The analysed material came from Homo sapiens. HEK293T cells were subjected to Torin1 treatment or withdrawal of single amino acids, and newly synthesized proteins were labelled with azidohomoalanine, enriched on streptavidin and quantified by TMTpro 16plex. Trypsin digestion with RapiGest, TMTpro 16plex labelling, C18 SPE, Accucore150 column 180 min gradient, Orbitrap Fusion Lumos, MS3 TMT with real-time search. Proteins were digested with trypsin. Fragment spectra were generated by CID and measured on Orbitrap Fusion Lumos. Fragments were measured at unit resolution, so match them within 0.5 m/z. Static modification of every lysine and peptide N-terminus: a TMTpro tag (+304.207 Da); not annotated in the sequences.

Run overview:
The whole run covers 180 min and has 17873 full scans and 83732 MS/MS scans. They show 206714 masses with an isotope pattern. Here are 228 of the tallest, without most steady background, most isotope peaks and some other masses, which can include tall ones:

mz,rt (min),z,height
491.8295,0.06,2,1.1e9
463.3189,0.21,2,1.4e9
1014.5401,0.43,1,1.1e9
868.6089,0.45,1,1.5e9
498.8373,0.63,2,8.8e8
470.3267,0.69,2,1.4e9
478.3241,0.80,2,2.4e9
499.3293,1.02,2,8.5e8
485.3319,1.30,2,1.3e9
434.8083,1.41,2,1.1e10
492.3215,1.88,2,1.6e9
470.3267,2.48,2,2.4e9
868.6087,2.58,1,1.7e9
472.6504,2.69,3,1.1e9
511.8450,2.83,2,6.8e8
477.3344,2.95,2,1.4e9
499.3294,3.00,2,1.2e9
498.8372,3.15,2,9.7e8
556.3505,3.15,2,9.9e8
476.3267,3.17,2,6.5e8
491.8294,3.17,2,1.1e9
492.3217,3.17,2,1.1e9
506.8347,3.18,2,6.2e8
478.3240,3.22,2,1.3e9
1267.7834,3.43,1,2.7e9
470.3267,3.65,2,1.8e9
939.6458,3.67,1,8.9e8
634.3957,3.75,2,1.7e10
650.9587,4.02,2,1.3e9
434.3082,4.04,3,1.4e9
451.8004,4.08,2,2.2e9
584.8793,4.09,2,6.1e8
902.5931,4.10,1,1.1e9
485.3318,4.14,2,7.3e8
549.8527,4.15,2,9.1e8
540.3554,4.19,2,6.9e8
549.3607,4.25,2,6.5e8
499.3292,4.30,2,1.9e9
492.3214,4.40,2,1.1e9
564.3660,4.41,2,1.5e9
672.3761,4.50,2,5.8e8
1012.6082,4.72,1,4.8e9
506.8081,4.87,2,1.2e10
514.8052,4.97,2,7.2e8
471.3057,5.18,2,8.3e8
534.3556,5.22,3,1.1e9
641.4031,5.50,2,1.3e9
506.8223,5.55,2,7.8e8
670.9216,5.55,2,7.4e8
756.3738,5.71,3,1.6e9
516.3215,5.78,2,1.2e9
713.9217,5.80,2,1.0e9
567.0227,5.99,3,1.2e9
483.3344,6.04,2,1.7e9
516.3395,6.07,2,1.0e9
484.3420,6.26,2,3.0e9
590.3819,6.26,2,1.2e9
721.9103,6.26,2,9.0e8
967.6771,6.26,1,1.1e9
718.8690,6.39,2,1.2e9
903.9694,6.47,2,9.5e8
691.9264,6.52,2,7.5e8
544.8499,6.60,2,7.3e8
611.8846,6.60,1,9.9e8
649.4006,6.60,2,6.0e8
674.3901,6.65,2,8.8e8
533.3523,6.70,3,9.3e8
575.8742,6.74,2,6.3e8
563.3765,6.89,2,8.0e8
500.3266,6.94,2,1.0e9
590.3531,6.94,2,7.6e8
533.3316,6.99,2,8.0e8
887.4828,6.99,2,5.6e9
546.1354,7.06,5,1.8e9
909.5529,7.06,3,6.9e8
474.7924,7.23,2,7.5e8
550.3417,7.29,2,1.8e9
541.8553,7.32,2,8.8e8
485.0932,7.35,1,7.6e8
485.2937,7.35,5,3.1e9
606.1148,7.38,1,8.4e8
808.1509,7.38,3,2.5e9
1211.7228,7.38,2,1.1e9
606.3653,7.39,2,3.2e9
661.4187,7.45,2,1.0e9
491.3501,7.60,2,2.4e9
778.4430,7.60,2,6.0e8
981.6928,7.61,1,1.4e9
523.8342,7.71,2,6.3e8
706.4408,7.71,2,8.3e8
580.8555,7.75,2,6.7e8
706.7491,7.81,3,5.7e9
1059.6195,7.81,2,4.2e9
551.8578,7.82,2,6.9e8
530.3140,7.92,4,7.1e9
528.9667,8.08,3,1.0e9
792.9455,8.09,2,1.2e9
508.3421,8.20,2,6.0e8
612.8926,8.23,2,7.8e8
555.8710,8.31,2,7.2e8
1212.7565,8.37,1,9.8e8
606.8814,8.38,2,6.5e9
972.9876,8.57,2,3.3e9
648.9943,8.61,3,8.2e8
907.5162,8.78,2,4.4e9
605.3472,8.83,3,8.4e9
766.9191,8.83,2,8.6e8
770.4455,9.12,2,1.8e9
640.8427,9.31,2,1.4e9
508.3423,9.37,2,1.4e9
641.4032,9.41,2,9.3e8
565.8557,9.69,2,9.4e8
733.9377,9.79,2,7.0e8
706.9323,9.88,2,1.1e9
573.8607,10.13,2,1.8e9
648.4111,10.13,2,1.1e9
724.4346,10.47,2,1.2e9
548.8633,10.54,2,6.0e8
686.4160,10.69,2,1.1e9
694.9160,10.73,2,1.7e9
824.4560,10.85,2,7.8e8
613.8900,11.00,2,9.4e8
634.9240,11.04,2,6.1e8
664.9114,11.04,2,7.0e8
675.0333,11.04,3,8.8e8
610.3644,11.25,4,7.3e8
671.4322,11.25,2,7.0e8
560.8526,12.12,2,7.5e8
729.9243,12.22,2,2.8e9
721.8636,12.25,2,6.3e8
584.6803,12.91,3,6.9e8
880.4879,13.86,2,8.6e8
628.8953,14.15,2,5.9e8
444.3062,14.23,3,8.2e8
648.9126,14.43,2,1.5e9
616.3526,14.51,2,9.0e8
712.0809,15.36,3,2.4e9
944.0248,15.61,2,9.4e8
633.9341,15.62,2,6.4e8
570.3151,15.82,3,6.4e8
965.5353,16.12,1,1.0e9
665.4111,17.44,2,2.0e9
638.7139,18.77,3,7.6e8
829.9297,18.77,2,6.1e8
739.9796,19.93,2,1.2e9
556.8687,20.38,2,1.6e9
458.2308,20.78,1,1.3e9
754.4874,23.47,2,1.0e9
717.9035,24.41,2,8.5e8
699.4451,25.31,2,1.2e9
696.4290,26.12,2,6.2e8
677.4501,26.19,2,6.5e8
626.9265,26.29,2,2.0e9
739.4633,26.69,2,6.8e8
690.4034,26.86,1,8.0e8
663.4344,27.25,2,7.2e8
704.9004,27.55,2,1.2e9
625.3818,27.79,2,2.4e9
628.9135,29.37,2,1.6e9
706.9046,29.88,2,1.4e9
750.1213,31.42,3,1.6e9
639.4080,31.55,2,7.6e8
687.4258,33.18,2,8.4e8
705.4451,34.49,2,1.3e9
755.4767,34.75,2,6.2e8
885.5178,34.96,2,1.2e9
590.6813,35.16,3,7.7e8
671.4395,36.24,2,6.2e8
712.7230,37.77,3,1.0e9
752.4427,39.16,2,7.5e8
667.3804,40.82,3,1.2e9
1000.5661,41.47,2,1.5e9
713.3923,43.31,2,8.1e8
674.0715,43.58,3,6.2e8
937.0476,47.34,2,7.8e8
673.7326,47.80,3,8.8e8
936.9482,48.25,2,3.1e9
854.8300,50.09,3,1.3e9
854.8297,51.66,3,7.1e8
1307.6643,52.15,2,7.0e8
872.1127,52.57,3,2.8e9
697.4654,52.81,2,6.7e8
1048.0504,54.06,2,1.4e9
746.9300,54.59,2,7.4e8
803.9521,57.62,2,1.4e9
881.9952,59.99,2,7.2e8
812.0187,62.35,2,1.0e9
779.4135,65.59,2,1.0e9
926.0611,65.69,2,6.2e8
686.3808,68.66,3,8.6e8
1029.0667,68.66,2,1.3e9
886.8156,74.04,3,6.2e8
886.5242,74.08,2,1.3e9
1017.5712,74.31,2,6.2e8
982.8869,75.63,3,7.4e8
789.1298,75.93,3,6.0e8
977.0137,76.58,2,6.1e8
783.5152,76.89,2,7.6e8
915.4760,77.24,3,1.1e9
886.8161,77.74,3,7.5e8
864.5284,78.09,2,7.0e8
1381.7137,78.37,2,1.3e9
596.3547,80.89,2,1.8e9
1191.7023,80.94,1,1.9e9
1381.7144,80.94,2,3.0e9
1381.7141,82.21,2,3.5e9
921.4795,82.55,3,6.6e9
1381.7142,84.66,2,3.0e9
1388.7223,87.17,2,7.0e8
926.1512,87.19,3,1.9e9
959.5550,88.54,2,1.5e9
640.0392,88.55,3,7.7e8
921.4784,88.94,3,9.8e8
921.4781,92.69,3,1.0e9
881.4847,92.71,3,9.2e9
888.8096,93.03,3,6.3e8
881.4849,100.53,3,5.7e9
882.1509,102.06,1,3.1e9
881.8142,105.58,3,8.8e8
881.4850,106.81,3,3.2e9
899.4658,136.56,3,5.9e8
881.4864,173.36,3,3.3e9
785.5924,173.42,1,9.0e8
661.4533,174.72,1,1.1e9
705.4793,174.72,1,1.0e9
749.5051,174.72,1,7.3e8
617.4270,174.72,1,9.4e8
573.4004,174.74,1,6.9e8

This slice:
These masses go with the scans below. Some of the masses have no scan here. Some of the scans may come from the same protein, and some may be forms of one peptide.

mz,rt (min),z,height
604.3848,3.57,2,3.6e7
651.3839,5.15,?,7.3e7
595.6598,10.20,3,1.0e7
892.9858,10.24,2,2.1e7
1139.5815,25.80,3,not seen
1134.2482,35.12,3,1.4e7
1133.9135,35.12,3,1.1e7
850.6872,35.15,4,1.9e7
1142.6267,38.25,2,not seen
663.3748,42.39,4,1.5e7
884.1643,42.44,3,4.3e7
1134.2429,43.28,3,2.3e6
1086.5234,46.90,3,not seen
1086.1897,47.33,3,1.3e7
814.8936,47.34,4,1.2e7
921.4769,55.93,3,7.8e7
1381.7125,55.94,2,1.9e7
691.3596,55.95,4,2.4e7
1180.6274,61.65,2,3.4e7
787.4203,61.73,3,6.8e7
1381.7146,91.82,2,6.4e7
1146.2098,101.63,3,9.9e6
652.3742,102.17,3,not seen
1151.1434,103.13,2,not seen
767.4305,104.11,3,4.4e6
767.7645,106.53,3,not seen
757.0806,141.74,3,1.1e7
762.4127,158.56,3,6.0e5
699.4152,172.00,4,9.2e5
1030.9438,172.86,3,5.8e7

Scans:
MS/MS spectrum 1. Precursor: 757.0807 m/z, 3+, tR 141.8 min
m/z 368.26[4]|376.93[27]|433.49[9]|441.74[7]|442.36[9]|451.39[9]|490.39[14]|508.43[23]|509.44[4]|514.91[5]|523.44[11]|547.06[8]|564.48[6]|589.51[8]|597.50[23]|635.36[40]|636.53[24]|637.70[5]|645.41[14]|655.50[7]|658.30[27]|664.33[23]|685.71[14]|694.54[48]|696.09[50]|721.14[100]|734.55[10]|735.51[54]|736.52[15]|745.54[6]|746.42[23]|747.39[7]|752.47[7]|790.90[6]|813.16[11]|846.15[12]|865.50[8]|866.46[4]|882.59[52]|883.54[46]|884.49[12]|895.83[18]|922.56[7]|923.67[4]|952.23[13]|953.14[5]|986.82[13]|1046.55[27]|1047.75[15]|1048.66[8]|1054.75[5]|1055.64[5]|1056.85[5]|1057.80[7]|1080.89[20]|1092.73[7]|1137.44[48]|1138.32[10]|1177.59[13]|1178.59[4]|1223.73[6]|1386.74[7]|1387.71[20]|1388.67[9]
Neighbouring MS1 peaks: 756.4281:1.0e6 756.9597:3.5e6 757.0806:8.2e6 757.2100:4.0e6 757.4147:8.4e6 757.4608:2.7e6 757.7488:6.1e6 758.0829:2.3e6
Ion assignments:
735.51: b4
882.59: b5
694.54: y11 2+
883.54: y7
1046.55: y8
746.42: y6
1387.71: y11
736.52: b4 M+1
490.39: b6 2+
645.41: y5
1177.59: y9
884.49: y7 M+1
813.16: b11 2+
523.44: b2
442.36: y7 2+ or y4-NH3
1388.67: y11 M+1
547.06: b7 2+
589.51: y9 2+
747.39: y6 M+1
1092.73: b7
1386.74: b9
1223.73: b8
514.91: y8-H2O 2+
1178.59: y9 M+1
Peptide matches: {"FALVFPLMYHTWNGIR": "firm"}

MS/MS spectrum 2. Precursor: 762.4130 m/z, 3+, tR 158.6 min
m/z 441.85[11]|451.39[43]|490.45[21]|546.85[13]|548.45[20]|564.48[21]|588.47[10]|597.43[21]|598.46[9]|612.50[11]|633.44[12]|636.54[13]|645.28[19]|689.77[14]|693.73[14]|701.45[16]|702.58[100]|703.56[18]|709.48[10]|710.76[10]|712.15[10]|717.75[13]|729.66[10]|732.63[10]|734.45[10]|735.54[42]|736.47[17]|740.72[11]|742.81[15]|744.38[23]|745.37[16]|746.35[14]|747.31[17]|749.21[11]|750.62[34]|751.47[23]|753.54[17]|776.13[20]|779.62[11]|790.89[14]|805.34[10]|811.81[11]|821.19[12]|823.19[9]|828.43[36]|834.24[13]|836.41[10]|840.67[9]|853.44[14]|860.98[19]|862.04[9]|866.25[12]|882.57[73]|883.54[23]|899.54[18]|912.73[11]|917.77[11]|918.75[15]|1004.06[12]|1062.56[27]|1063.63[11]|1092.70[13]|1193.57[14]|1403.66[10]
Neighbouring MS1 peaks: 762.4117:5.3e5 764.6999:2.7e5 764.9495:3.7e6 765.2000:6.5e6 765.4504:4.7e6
Against scan 1, the neutral mass is about 16.00 Da heavier. Shared peaks include scan 1's b4, b5, b7 and y5. Moved by the same mass, divided by the ion's charge: that scan's b11 2+ to 821.19, y9 to 1193.57, y9 2+ to 597.43, y11 to 1403.66, y11 2+ to 702.58.
Ion assignments:
702.58: y11 2+
882.57: b5
735.54: b4
597.43: y9 2+
776.13: y12 2+
645.28: y5
736.47: b4 M+1
1193.57: y9
636.54: b3
1092.70: b7
821.19: b11 2+
917.77: y15 2+
588.47: y9-H2O 2+ or y14 3+
1403.66: y11
Peptide matches: {"FALVFPLM[+15.9949]YHTWNGIR": "fair", "FALVFPLMYH[+15.9949]TWNGIR": "speculative"}
The peaks do not settle the modification site.

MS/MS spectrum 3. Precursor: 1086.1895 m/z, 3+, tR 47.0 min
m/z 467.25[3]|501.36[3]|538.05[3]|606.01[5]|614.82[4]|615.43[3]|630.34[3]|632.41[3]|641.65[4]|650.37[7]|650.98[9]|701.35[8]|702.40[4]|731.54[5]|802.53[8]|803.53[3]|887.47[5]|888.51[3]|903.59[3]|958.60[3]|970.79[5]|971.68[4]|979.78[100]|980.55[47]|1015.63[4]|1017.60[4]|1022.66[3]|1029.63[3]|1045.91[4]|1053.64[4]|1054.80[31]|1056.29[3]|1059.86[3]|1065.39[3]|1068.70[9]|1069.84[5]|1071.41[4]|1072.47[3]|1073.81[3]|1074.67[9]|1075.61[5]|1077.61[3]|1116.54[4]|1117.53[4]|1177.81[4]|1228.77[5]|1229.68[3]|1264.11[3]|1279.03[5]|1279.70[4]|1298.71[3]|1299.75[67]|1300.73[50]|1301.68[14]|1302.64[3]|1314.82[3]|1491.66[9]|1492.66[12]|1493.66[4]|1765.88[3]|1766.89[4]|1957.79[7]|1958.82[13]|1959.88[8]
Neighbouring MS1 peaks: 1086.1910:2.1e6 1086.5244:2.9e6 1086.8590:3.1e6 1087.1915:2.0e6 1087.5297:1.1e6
Ion assignments:
979.78: y17 2+
1299.75: b12
1300.73: b12 M+1
1491.66: y12
1074.67: b9
701.35: y5
802.53: b5
1957.79: y17
1075.61: b9 M+1
731.54: b4
887.47: y6
1228.77: b11
702.40: y5 M+1
1279.70: y10
1177.81: y23 2+
1116.54: y9
1017.60: b8
903.59: b6
888.51: y6 M+1
632.41: b3
630.34: y4
501.36: y3
1229.68: b11 M+1
803.53: b5 M+1
1029.63: y8
615.43: b3-NH3
958.60: y7
1765.88: b17
Peptide matches: {"QAQVATGGGPGAPPGSQPDYSAAWAEYYR": "firm"}

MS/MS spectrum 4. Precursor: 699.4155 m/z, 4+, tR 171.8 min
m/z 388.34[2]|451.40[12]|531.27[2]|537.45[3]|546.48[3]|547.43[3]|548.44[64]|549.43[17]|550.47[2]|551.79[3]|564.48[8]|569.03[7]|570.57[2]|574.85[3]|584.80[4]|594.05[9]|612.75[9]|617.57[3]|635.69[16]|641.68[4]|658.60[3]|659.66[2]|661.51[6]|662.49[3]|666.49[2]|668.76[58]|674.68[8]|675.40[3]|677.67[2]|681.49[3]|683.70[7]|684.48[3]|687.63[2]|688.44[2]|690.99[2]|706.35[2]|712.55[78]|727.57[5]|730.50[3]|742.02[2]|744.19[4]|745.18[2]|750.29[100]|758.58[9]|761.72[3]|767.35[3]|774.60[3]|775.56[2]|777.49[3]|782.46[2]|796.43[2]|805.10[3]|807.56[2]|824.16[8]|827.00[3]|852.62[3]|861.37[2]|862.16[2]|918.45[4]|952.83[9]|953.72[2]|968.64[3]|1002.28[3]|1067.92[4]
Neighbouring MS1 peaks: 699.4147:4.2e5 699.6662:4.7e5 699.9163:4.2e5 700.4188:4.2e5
Ion assignments:
548.44: y2
549.43: y2 M+1
451.40: y1
952.83: b15-H2O 2+
594.05: y8 2+
661.51: y3
774.60: y4
805.10: b12 2+
662.49: y3 M+1
Peptide matches: {"YDAAHFLINTASLLSVLLPK": "firm"}

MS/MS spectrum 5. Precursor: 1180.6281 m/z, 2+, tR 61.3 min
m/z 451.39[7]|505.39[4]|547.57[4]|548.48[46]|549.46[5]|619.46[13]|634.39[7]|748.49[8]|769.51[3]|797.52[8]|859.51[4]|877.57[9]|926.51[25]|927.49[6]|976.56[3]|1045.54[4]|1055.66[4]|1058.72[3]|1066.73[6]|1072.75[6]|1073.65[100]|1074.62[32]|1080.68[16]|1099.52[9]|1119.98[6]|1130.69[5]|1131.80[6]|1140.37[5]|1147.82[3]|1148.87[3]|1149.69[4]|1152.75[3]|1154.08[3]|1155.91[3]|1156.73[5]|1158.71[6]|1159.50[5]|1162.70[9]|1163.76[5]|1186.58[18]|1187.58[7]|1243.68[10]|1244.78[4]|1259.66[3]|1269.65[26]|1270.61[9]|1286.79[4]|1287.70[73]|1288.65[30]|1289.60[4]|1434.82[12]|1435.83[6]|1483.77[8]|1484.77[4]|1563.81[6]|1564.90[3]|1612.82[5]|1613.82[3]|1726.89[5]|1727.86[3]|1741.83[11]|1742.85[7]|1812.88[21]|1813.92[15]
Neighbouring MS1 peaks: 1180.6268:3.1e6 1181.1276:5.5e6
Ion assignments:
1073.65: y7
1287.70: y9 or b8
548.48: y2
1074.62: y7 M+1
1269.65: b8-H2O
926.51: b5
1812.88: b13
1186.58: b7
1813.92: b13 M+1
619.46: y3
1434.82: y10
1741.83: b12
877.57: y5
1270.61: b8-H2O M+1
797.52: b4
1483.77: b10
748.49: y4
1742.85: b12 M+1
634.39: b3
1187.58: b7 M+1
451.39: y1
1435.83: y10 M+1
1158.71: a7
1563.81: y11
927.49: b5 M+1
1612.82: b11
1156.73: y8-H2O
549.46: y2 M+1
1726.89: y12
1484.77: b10 M+1
1045.54: a6
505.39: b2
859.51: y5-H2O
1259.66: a8
1564.90: y11 M+1
1613.82: b11 M+1
1727.86: y12 M+1
769.51: a4
976.56: y6
Peptide matches: {"AEEYEFLTPVEEAPK": "firm"}

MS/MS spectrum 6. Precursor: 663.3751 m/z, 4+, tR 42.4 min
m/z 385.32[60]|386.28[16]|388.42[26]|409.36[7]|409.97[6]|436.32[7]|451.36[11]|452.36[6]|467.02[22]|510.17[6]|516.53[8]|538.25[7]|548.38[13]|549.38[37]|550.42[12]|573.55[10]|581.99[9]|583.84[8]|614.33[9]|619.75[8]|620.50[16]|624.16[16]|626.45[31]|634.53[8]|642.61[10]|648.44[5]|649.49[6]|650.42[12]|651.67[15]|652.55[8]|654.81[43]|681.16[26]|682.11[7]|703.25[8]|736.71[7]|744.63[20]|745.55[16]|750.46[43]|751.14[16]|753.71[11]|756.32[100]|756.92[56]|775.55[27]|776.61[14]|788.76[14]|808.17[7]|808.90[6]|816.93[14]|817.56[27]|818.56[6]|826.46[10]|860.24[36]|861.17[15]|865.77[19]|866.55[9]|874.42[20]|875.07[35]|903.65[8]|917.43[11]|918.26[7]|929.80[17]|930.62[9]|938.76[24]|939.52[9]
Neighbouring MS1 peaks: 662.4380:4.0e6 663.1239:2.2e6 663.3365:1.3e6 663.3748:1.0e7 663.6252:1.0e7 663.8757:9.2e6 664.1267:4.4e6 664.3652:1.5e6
Ion assignments:
385.32: y3
549.38: b2
860.24: b13 2+
626.45: y14 3+
817.56: y4
775.55: b4
681.16: y9 2+
938.76: y14 2+
467.02: y5 2+
874.42: y13 2+
386.28: y3 M+1
776.61: b4 M+1
816.93: y12 2+
788.76: y11 2+
550.42: b2 M+1
917.43: b14 2+
753.71: b11 2+
573.55: y7 2+
634.53: a3
903.65: b5
516.53: y6 2+
436.32: b1
409.36: y4 2+
818.56: y4 M+1
Peptide matches: {"MILIQDGSQNTNVDKPLR": "firm"}

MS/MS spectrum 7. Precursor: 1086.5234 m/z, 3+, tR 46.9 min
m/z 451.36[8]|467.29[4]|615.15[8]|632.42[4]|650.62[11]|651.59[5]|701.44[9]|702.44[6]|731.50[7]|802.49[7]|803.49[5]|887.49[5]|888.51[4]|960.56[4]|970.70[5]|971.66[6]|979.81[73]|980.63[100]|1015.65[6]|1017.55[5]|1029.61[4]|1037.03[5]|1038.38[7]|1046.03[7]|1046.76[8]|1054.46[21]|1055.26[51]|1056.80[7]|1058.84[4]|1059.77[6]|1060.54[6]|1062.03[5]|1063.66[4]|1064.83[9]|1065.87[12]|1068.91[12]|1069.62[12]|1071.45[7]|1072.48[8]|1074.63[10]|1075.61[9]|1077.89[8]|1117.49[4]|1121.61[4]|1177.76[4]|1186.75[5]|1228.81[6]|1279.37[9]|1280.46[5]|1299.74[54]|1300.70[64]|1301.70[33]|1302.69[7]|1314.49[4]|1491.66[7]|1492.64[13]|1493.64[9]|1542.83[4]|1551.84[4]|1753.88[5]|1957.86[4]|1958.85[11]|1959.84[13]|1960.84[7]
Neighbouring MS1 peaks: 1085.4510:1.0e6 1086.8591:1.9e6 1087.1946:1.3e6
Compared with scan 3, the neutral mass is about 1.00 Da heavier. Shared peaks include scan 3's b8, b9, b12, y5, y6, y8, y12 and y17 2+.
Ion assignments:
979.81: y17 2+
1299.74: b12
1959.84: y17 M+1
650.62: b12 2+
1958.85: y17
1074.63: b9
701.44: y5
1279.37: b24 2+ or y10
615.15: b11 2+ or b3-NH3
731.50: b4
802.49: b5
1071.45: b20 2+
1491.66: y12
1015.65: y18 2+
887.49: y6
1017.55: b8
632.42: b3
1029.61: y8
960.56: b7
Peptide matches: {"QAQVATGGGPGAPPGSQ[+0.9840]PDYSAAWAEYYR": "fair", "QAQVATGGGPGAPPGSQPDYSAAWAEYYR selected as M+1": "speculative"}

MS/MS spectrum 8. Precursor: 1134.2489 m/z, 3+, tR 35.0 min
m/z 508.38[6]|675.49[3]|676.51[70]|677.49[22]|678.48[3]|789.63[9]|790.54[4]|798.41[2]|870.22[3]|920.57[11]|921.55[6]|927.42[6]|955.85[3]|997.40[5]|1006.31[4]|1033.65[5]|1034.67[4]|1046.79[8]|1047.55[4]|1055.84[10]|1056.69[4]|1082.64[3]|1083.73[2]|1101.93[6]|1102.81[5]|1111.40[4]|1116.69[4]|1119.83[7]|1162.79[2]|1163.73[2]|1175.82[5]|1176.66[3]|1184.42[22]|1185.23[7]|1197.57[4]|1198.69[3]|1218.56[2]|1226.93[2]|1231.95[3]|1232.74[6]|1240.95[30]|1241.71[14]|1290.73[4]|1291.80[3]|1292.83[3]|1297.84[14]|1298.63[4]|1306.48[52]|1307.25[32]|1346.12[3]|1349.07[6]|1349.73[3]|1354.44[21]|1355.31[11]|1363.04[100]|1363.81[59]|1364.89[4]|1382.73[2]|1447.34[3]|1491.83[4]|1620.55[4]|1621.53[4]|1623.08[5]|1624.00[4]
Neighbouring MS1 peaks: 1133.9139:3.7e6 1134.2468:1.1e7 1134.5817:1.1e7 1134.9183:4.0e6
Ion assignments:
1363.04: b24 2+
676.51: y4
1306.48: b23 2+
1240.95: b22 2+
1184.42: b21 2+
677.49: y4 M+1
1354.44: b24-H2O 2+
1297.84: b23-H2O 2+
920.57: y6
1055.84: b19 2+
789.63: y5
921.55: y6 M+1
508.38: y2
1033.65: y7
1197.57: b9
1290.73: y9
790.54: y5 M+1
1491.83: y26 2+
1447.34: b26 2+
1291.80: y9 M+1
1198.69: b9 M+1
1082.64: b8
1162.79: y8
798.41: b6
1382.73: b11
1083.73: b8 M+1
Peptide matches: {"GGPPGQFHDNAN[+0.9840]GGQNGTVQEIMIPAGK": "tentative", "GGPPGQFHDNANGGQN[+0.9840]GTVQEIMIPAGK": "speculative", "GGPPGQFHDNANGGQ[+0.9840]NGTVQEIMIPAGK": "speculative"}
The peaks do not settle the modification site.

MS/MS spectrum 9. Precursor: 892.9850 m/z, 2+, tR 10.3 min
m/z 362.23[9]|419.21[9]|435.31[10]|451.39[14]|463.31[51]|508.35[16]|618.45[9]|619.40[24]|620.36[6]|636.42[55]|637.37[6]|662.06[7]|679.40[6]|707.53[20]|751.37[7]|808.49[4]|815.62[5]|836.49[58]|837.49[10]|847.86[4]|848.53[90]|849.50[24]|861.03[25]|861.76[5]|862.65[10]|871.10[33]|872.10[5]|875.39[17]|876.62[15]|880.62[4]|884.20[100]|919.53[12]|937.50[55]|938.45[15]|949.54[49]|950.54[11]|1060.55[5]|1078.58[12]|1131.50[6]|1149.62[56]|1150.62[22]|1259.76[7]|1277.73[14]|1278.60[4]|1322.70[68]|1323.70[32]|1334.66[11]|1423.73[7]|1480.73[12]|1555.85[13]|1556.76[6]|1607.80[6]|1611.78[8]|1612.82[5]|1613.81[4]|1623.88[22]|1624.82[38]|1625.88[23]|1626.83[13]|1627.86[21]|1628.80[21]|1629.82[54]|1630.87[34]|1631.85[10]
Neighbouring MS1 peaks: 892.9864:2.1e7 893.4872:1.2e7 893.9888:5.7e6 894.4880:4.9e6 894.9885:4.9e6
Ion assignments:
884.20: precursor-H2O 2+
848.53: y5
1322.70: y9
836.49: b5
1149.62: b8
636.42: y3
937.50: b6
463.31: b2
949.54: y6
1323.70: y9 M+1
849.50: y5 M+1
619.40: y3-NH3
1150.62: b8 M+1
707.53: b4
508.35: y2
938.45: b6 M+1
451.39: y1
1277.73: b9
919.53: b6-H2O
1078.58: y7
1334.66: b10
950.54: y6 M+1
837.49: b5 M+1
435.31: a2
618.45: y3-H2O
362.23: b1
1423.73: y10
662.06: y9 2+
1259.76: b9-H2O
751.37: y4
620.36: y3-NH3 M+1
679.40: a4
637.37: y3 M+1
1131.50: b8-H2O
1060.55: y7-H2O
808.49: a5
1278.60: b9 M+1
Peptide matches: {"GTPFETPDQGK": "firm"}

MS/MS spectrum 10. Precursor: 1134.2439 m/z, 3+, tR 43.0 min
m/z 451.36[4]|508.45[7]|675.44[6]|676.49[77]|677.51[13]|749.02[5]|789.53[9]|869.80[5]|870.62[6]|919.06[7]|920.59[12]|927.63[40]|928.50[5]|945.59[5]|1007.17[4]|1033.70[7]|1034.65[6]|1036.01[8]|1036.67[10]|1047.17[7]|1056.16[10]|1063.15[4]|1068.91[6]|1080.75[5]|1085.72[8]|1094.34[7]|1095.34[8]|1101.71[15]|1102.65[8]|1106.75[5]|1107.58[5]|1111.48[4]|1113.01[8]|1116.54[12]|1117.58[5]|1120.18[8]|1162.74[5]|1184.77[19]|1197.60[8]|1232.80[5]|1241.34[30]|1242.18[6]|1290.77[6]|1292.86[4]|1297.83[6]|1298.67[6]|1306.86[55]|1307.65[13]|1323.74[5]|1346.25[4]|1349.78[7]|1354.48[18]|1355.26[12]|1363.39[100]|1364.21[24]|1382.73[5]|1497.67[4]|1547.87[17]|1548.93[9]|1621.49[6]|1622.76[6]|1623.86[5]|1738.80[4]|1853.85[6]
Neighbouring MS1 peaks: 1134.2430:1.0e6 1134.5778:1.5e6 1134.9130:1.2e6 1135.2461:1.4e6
Ion assignments:
1363.39: b24 2+
676.49: y4
1306.86: b23 2+
927.63: b16 2+
1241.34: b22 2+
1184.77: b21 2+
1354.48: b24-H2O 2+ or b24-NH3 2+
1547.87: y12
677.51: y4 M+1
920.59: y6
1036.67: y18-H2O 2+
1056.16: b19 2+
1548.93: y12 M+1
789.53: y5
1120.18: b20 2+
1197.60: b9
1033.70: y7
1047.17: b19-H2O 2+
508.45: y2
1853.85: b16
1290.77: y9
1382.73: b11
749.02: b12 2+
945.59: b7
1162.74: y8
451.36: y1
1738.80: b15
Peptide matches: {"GGPPGQFHDNANGGQN[+0.9840]GTVQEIMIPAGK": "tentative", "GGPPGQFHDNAN[+0.9840]GGQNGTVQEIMIPAGK": "speculative"}
The peaks do not settle the modification site.

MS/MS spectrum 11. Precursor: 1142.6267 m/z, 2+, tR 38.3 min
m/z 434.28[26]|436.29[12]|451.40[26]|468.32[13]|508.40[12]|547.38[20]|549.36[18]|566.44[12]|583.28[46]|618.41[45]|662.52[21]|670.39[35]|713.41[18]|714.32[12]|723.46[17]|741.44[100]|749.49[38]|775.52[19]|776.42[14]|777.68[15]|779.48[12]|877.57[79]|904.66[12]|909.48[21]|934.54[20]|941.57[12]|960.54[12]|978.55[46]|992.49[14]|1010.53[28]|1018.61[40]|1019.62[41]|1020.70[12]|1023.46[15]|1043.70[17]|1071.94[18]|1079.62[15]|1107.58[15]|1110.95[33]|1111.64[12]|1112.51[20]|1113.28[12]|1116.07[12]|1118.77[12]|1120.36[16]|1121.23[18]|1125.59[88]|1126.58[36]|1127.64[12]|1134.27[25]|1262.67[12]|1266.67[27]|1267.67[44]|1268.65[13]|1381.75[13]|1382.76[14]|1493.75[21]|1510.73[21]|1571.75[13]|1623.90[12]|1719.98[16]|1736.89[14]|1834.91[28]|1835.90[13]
Against scan 6, the neutral mass is about 366.23 Da lighter. The peaks in common include that scan's b1, b2 and b4. Moved by the same mass: scan 6's y4 to 451.40 (y1 here).
Ion assignments:
1018.61: b6
1266.67: y9
451.40: y1
434.28: y1-NH3
662.52: b3
775.52: b4
549.36: b2
1382.76: y10 M+1
1381.75: y10
566.44: y2
436.29: b1
779.48: y4
Peptide matches: {"MILIQDGSQNTNVDK": "good"}

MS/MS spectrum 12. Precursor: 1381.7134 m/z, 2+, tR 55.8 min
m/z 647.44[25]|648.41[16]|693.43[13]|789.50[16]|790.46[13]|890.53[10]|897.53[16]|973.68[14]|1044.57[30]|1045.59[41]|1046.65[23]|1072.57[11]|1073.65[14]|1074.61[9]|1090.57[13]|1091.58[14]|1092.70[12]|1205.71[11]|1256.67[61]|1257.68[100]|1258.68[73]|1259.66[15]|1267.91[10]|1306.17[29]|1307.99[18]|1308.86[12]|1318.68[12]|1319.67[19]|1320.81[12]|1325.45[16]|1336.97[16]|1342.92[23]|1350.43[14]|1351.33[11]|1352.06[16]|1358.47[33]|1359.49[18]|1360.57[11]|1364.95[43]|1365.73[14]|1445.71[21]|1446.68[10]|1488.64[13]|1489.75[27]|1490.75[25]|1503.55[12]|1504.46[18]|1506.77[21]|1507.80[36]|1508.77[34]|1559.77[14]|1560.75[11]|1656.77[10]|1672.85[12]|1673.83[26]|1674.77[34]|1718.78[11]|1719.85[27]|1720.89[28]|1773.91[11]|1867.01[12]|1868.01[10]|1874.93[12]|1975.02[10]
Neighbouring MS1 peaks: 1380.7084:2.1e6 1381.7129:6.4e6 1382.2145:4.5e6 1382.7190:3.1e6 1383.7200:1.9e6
Ion assignments:
1256.67: y9
1044.57: y7
1489.75: b13-NH3
1490.75: b13-NH3 M+1
647.44: b4
1506.77: b13
897.53: y6
789.50: b6
973.68: b8-H2O
1488.64: b13-H2O
693.43: y4
1090.57: b9
1318.68: b11
1672.85: y13
1072.57: b9-H2O
1718.78: b15
890.53: b7
Peptide matches: {"IGGDAATTVNNSTPDFGFGGQK": "good"}

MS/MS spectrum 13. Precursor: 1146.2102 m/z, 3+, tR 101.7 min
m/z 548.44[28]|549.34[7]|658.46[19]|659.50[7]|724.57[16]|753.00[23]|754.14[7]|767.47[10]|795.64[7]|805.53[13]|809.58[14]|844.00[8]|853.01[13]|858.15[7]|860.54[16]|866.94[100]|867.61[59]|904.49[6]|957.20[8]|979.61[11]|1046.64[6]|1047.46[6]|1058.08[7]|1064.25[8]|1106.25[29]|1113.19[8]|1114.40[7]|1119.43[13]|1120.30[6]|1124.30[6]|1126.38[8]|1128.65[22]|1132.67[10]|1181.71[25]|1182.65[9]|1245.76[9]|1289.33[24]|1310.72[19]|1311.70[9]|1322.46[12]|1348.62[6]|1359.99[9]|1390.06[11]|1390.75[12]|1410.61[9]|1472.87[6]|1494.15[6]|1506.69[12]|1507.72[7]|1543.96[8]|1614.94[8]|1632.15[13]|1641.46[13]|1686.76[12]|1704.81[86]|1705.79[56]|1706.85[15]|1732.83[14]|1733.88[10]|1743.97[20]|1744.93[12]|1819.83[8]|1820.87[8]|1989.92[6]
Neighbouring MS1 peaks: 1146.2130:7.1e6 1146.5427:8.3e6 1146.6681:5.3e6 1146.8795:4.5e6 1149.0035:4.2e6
Ion assignments:
866.94: b12 2+
1704.81: y15
1705.79: y15 M+1
1181.71: b7
1289.33: b20 2+
753.00: b10 2+ or y20 3+
1128.65: y20 2+
1310.72: b8
658.46: y5
724.57: b9 2+
860.54: y7
1732.83: b12
809.58: b11 2+
853.01: y15 2+
1632.15: b26 2+
1506.69: y13
1390.06: b22 2+
979.61: b5
1733.88: b12 M+1
767.47: b3
1182.65: b7 M+1
1311.70: b8 M+1
1819.83: y16
1064.25: y19 2+
1820.87: y16 M+1
844.00: y15-H2O 2+
957.20: b14-H2O 2+
795.64: y14-H2O 2+
1507.72: y13 M+1
659.50: y5 M+1
1989.92: y18
1348.62: y11
Peptide matches: {"FWEVISDEHGIDPTGTYH[+15.9949]GDSDLQLER": "fair"}

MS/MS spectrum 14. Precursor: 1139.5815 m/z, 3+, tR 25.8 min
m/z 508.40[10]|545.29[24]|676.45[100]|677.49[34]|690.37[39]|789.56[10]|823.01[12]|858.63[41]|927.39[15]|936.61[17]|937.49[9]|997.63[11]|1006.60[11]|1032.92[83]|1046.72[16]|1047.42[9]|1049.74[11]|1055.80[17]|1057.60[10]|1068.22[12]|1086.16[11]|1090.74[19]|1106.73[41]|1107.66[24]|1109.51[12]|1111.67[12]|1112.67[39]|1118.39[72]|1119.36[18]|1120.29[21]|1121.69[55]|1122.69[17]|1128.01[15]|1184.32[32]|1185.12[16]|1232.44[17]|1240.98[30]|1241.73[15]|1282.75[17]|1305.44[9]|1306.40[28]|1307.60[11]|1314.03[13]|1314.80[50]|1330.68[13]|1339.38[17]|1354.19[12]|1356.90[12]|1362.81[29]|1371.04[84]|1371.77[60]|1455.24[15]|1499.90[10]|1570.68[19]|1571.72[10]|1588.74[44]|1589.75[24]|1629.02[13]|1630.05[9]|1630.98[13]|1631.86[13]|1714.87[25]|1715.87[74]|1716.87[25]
Ion assignments:
676.45: y4
1371.04: b24 2+
1314.80: b23 2+
677.49: y4 M+1
1184.32: b21 2+
1240.98: b22 2+
1120.29: b20 2+
936.61: y6
927.39: b16 2+ or b7-H2O
1455.24: b26 2+
1006.60: b18 2+
997.63: b18-H2O 2+
1049.74: y7
1499.90: y26 2+
789.56: y5
508.40: y2
937.49: y6 M+1
Peptide matches: {"GGPPGQFHDNAN[+0.9840]GGQNGTVQEIM[+15.9949]IPAGK": "speculative", "GGPPGQFHDNANGGQN[+0.9840]GTVQEIM[+15.9949]IPAGK": "speculative", "GGPPGQFHDN[+0.9840]ANGGQNGTVQEIM[+15.9949]IPAGK": "speculative"}
The peaks do not settle the modification site.

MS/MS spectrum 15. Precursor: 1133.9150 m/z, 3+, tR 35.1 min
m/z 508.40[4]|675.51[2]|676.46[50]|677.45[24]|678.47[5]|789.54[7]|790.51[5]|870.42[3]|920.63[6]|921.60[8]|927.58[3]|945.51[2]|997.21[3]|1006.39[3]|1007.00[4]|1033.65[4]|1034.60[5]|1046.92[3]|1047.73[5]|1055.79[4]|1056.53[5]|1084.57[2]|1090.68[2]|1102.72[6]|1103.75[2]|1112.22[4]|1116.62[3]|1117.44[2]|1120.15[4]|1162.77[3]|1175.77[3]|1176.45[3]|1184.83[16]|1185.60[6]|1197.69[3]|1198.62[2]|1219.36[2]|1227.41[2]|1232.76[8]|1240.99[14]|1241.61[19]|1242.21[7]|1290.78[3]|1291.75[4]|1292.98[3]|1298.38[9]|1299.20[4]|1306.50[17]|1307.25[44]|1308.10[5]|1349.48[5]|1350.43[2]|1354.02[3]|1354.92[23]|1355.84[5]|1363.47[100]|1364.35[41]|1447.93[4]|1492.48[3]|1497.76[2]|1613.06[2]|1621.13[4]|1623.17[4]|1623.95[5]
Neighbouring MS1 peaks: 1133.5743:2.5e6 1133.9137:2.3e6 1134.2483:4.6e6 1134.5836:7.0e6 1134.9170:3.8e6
Ion assignments:
676.46: y4
677.45: y4 M+1
1306.50: b23 2+
1240.99: b22 2+
789.54: y5
920.63: y6
1033.65: y7
508.40: y2
1162.77: y8
1290.78: y9
1197.69: b9
1198.62: b9 M+1
945.51: b7
Peptide matches: {"GGPPGQFHDNANGGQNGTVQEIMIPAGK": "good"}

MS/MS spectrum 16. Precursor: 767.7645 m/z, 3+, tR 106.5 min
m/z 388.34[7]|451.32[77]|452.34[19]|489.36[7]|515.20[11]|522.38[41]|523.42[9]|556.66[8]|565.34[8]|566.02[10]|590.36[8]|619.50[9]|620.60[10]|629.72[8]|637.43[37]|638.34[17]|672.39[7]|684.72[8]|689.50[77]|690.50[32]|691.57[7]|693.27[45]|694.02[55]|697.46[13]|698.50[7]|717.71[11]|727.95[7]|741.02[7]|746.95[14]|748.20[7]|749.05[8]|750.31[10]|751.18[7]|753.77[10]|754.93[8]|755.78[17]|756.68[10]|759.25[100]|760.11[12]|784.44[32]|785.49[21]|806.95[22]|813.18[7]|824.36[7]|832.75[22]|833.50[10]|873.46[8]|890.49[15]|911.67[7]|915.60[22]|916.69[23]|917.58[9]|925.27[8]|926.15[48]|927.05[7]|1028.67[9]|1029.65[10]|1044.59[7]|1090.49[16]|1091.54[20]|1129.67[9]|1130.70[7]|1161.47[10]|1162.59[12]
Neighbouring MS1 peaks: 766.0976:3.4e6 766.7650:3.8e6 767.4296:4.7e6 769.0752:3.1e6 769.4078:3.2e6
Ion assignments: none made
Peptide matches: no reliable match

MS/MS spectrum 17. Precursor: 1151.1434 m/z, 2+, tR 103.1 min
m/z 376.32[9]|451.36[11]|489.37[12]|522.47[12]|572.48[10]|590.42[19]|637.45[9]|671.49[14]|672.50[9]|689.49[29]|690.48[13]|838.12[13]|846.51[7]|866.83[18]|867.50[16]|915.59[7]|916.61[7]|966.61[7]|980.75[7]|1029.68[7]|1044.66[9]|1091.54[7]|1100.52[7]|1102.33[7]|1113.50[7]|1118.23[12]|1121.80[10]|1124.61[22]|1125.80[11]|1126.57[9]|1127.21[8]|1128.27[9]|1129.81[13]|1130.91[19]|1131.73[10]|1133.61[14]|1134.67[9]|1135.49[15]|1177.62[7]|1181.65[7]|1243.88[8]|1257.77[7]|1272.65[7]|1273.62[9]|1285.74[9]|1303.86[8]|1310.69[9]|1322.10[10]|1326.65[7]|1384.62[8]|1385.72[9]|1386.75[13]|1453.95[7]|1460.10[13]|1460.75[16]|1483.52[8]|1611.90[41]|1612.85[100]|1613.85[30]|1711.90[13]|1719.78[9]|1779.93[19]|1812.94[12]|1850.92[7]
Ion assignments: none made
Peptide matches: no reliable match

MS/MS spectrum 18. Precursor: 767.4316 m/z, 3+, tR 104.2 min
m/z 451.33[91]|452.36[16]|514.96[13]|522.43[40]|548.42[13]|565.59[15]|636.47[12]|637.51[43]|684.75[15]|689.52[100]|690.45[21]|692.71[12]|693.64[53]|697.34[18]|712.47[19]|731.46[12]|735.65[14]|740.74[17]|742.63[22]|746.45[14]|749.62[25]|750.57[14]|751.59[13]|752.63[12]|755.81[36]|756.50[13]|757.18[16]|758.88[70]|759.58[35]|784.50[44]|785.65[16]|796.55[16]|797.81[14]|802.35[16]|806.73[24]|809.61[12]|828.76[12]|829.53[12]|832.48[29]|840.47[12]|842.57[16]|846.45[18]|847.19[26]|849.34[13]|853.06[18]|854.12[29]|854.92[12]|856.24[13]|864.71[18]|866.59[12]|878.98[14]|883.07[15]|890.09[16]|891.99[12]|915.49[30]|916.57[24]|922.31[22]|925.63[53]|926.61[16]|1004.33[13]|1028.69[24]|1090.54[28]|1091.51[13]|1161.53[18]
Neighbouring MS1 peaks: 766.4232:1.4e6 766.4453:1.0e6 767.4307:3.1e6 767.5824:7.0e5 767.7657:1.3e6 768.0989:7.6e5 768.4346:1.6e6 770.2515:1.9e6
Ion assignments:
689.52: b4
451.33: y1
758.88: b11 2+
693.64: b10 2+ or y9 2+
925.63: b14 2+
784.50: y4
637.51: y3
522.43: y2
915.49: y5
832.48: b12 2+
806.73: y11 2+
1028.69: b7
690.45: b4 M+1
890.09: b13 2+
785.65: y4 M+1
452.36: y1 M+1
565.59: b8 2+
856.24: y12 2+
514.96: b7 2+
Peptide matches: {"ALTVPELTQQMFDAK": "firm"}

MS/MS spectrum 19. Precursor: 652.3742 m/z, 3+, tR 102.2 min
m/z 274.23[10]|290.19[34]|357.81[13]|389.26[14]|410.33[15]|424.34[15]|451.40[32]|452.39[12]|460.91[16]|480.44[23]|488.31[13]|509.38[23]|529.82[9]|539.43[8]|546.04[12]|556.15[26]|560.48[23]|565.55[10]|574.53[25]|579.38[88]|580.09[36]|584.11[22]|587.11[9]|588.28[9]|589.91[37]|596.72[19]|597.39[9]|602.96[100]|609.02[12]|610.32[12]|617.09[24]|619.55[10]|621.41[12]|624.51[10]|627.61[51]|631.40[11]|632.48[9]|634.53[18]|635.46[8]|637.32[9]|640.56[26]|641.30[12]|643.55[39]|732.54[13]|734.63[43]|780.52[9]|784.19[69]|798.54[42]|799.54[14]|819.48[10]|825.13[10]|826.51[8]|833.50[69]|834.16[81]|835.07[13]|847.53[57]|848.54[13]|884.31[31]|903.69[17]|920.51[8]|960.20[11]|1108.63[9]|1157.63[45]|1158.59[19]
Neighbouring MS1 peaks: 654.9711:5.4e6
Ion assignments:
579.38: b9 2+
833.50: b14 2+
784.19: b13 2+
847.53: b6
1157.63: b9
734.63: b12 2+
798.54: y8
290.19: y3
884.31: b15 2+
574.53: b3
1158.59: b9 M+1
903.69: b16-H2O 2+
389.26: y4
799.54: y8 M+1
848.54: b6 M+1
732.54: b5
488.31: y5
819.48: a6
780.52: y8-H2O
529.82: b8 2+
1108.63: y11
Peptide matches: {"VAVSADPNVPNVVVTGL": "firm"}

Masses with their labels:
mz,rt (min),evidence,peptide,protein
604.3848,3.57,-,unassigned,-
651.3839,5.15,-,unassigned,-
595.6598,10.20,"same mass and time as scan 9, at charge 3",GTPFETPDQGK,ORMDL2 (or a close relative)
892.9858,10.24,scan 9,GTPFETPDQGK,ORMDL2 (or a close relative)
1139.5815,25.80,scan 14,GGPPGQFHDNAN[+0.9840]GGQNGTVQEIM[+15.9949]IPAGK (only a guess),"KHSRP, if the peptide is right"
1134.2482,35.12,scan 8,GGPPGQFHDNAN[+0.9840]GGQNGTVQEIMIPAGK (site uncertain),KHSRP
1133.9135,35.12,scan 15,GGPPGQFHDNANGGQNGTVQEIMIPAGK,KHSRP
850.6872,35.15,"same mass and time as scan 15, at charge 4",GGPPGQFHDNANGGQNGTVQEIMIPAGK,KHSRP
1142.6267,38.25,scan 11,MILIQDGSQNTNVDK,KHSRP
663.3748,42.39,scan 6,MILIQDGSQNTNVDKPLR,KHSRP
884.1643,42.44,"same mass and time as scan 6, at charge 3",MILIQDGSQNTNVDKPLR,KHSRP
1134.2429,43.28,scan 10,GGPPGQFHDNANGGQN[+0.9840]GTVQEIMIPAGK (site uncertain),KHSRP
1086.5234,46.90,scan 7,QAQVATGGGPGAPPGSQ[+0.9840]PDYSAAWAEYYR (uncertain),"KHSRP, if the peptide is right"
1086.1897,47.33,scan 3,QAQVATGGGPGAPPGSQPDYSAAWAEYYR,KHSRP
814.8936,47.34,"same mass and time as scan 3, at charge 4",QAQVATGGGPGAPPGSQPDYSAAWAEYYR,KHSRP
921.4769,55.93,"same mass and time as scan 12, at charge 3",IGGDAATTVNNSTPDFGFGGQK,KHSRP
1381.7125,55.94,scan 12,IGGDAATTVNNSTPDFGFGGQK,KHSRP
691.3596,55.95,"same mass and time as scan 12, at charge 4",IGGDAATTVNNSTPDFGFGGQK,KHSRP
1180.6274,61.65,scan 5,AEEYEFLTPVEEAPK,ARHGDIA
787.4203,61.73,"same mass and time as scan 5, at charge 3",AEEYEFLTPVEEAPK,ARHGDIA
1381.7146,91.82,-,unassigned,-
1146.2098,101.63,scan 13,FWEVISDEHGIDPTGTYH[+15.9949]GDSDLQLER (uncertain),"TUBB4B (or a close relative), if the peptide is right"
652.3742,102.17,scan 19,VAVSADPNVPNVVVTGL,ARHGDIA
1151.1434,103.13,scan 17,unassigned,-
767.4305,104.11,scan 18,ALTVPELTQQMFDAK,TUBB4B (or a close relative)
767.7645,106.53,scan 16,unassigned,-
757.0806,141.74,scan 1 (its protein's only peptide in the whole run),FALVFPLMYHTWNGIR,SDHC (rests on one peptide)
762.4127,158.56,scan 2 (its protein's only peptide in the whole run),FALVFPLM[+15.9949]YHTWNGIR (site uncertain),SDHC (rests on one peptide)
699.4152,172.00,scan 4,YDAAHFLINTASLLSVLLPK,ORMDL2
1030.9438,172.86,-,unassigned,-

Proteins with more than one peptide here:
- Scans 3, 6, 8, 10, 11, 12 and 15: 5 peptides of Far upstream element-binding protein 2 (KHSRP, Q92945). These scans cover residues 88-109, 217-244, 267-284 and 655-683 of its 711 residues. Scans 7 and 14 may belong here too.
- Scans 4 and 9: 2 peptides of ORM1-like protein 2 (ORMDL2, Q53FV1). These scans cover residues 69-79 and 119-138 of its 153 residues. 1 of the peptides could also come from a close relative.
- Scans 5 and 19: 2 peptides of Rho GDP-dissociation inhibitor 1 (ARHGDIA, P52565). These scans cover residues 59-75 and 153-167 of its 204 residues.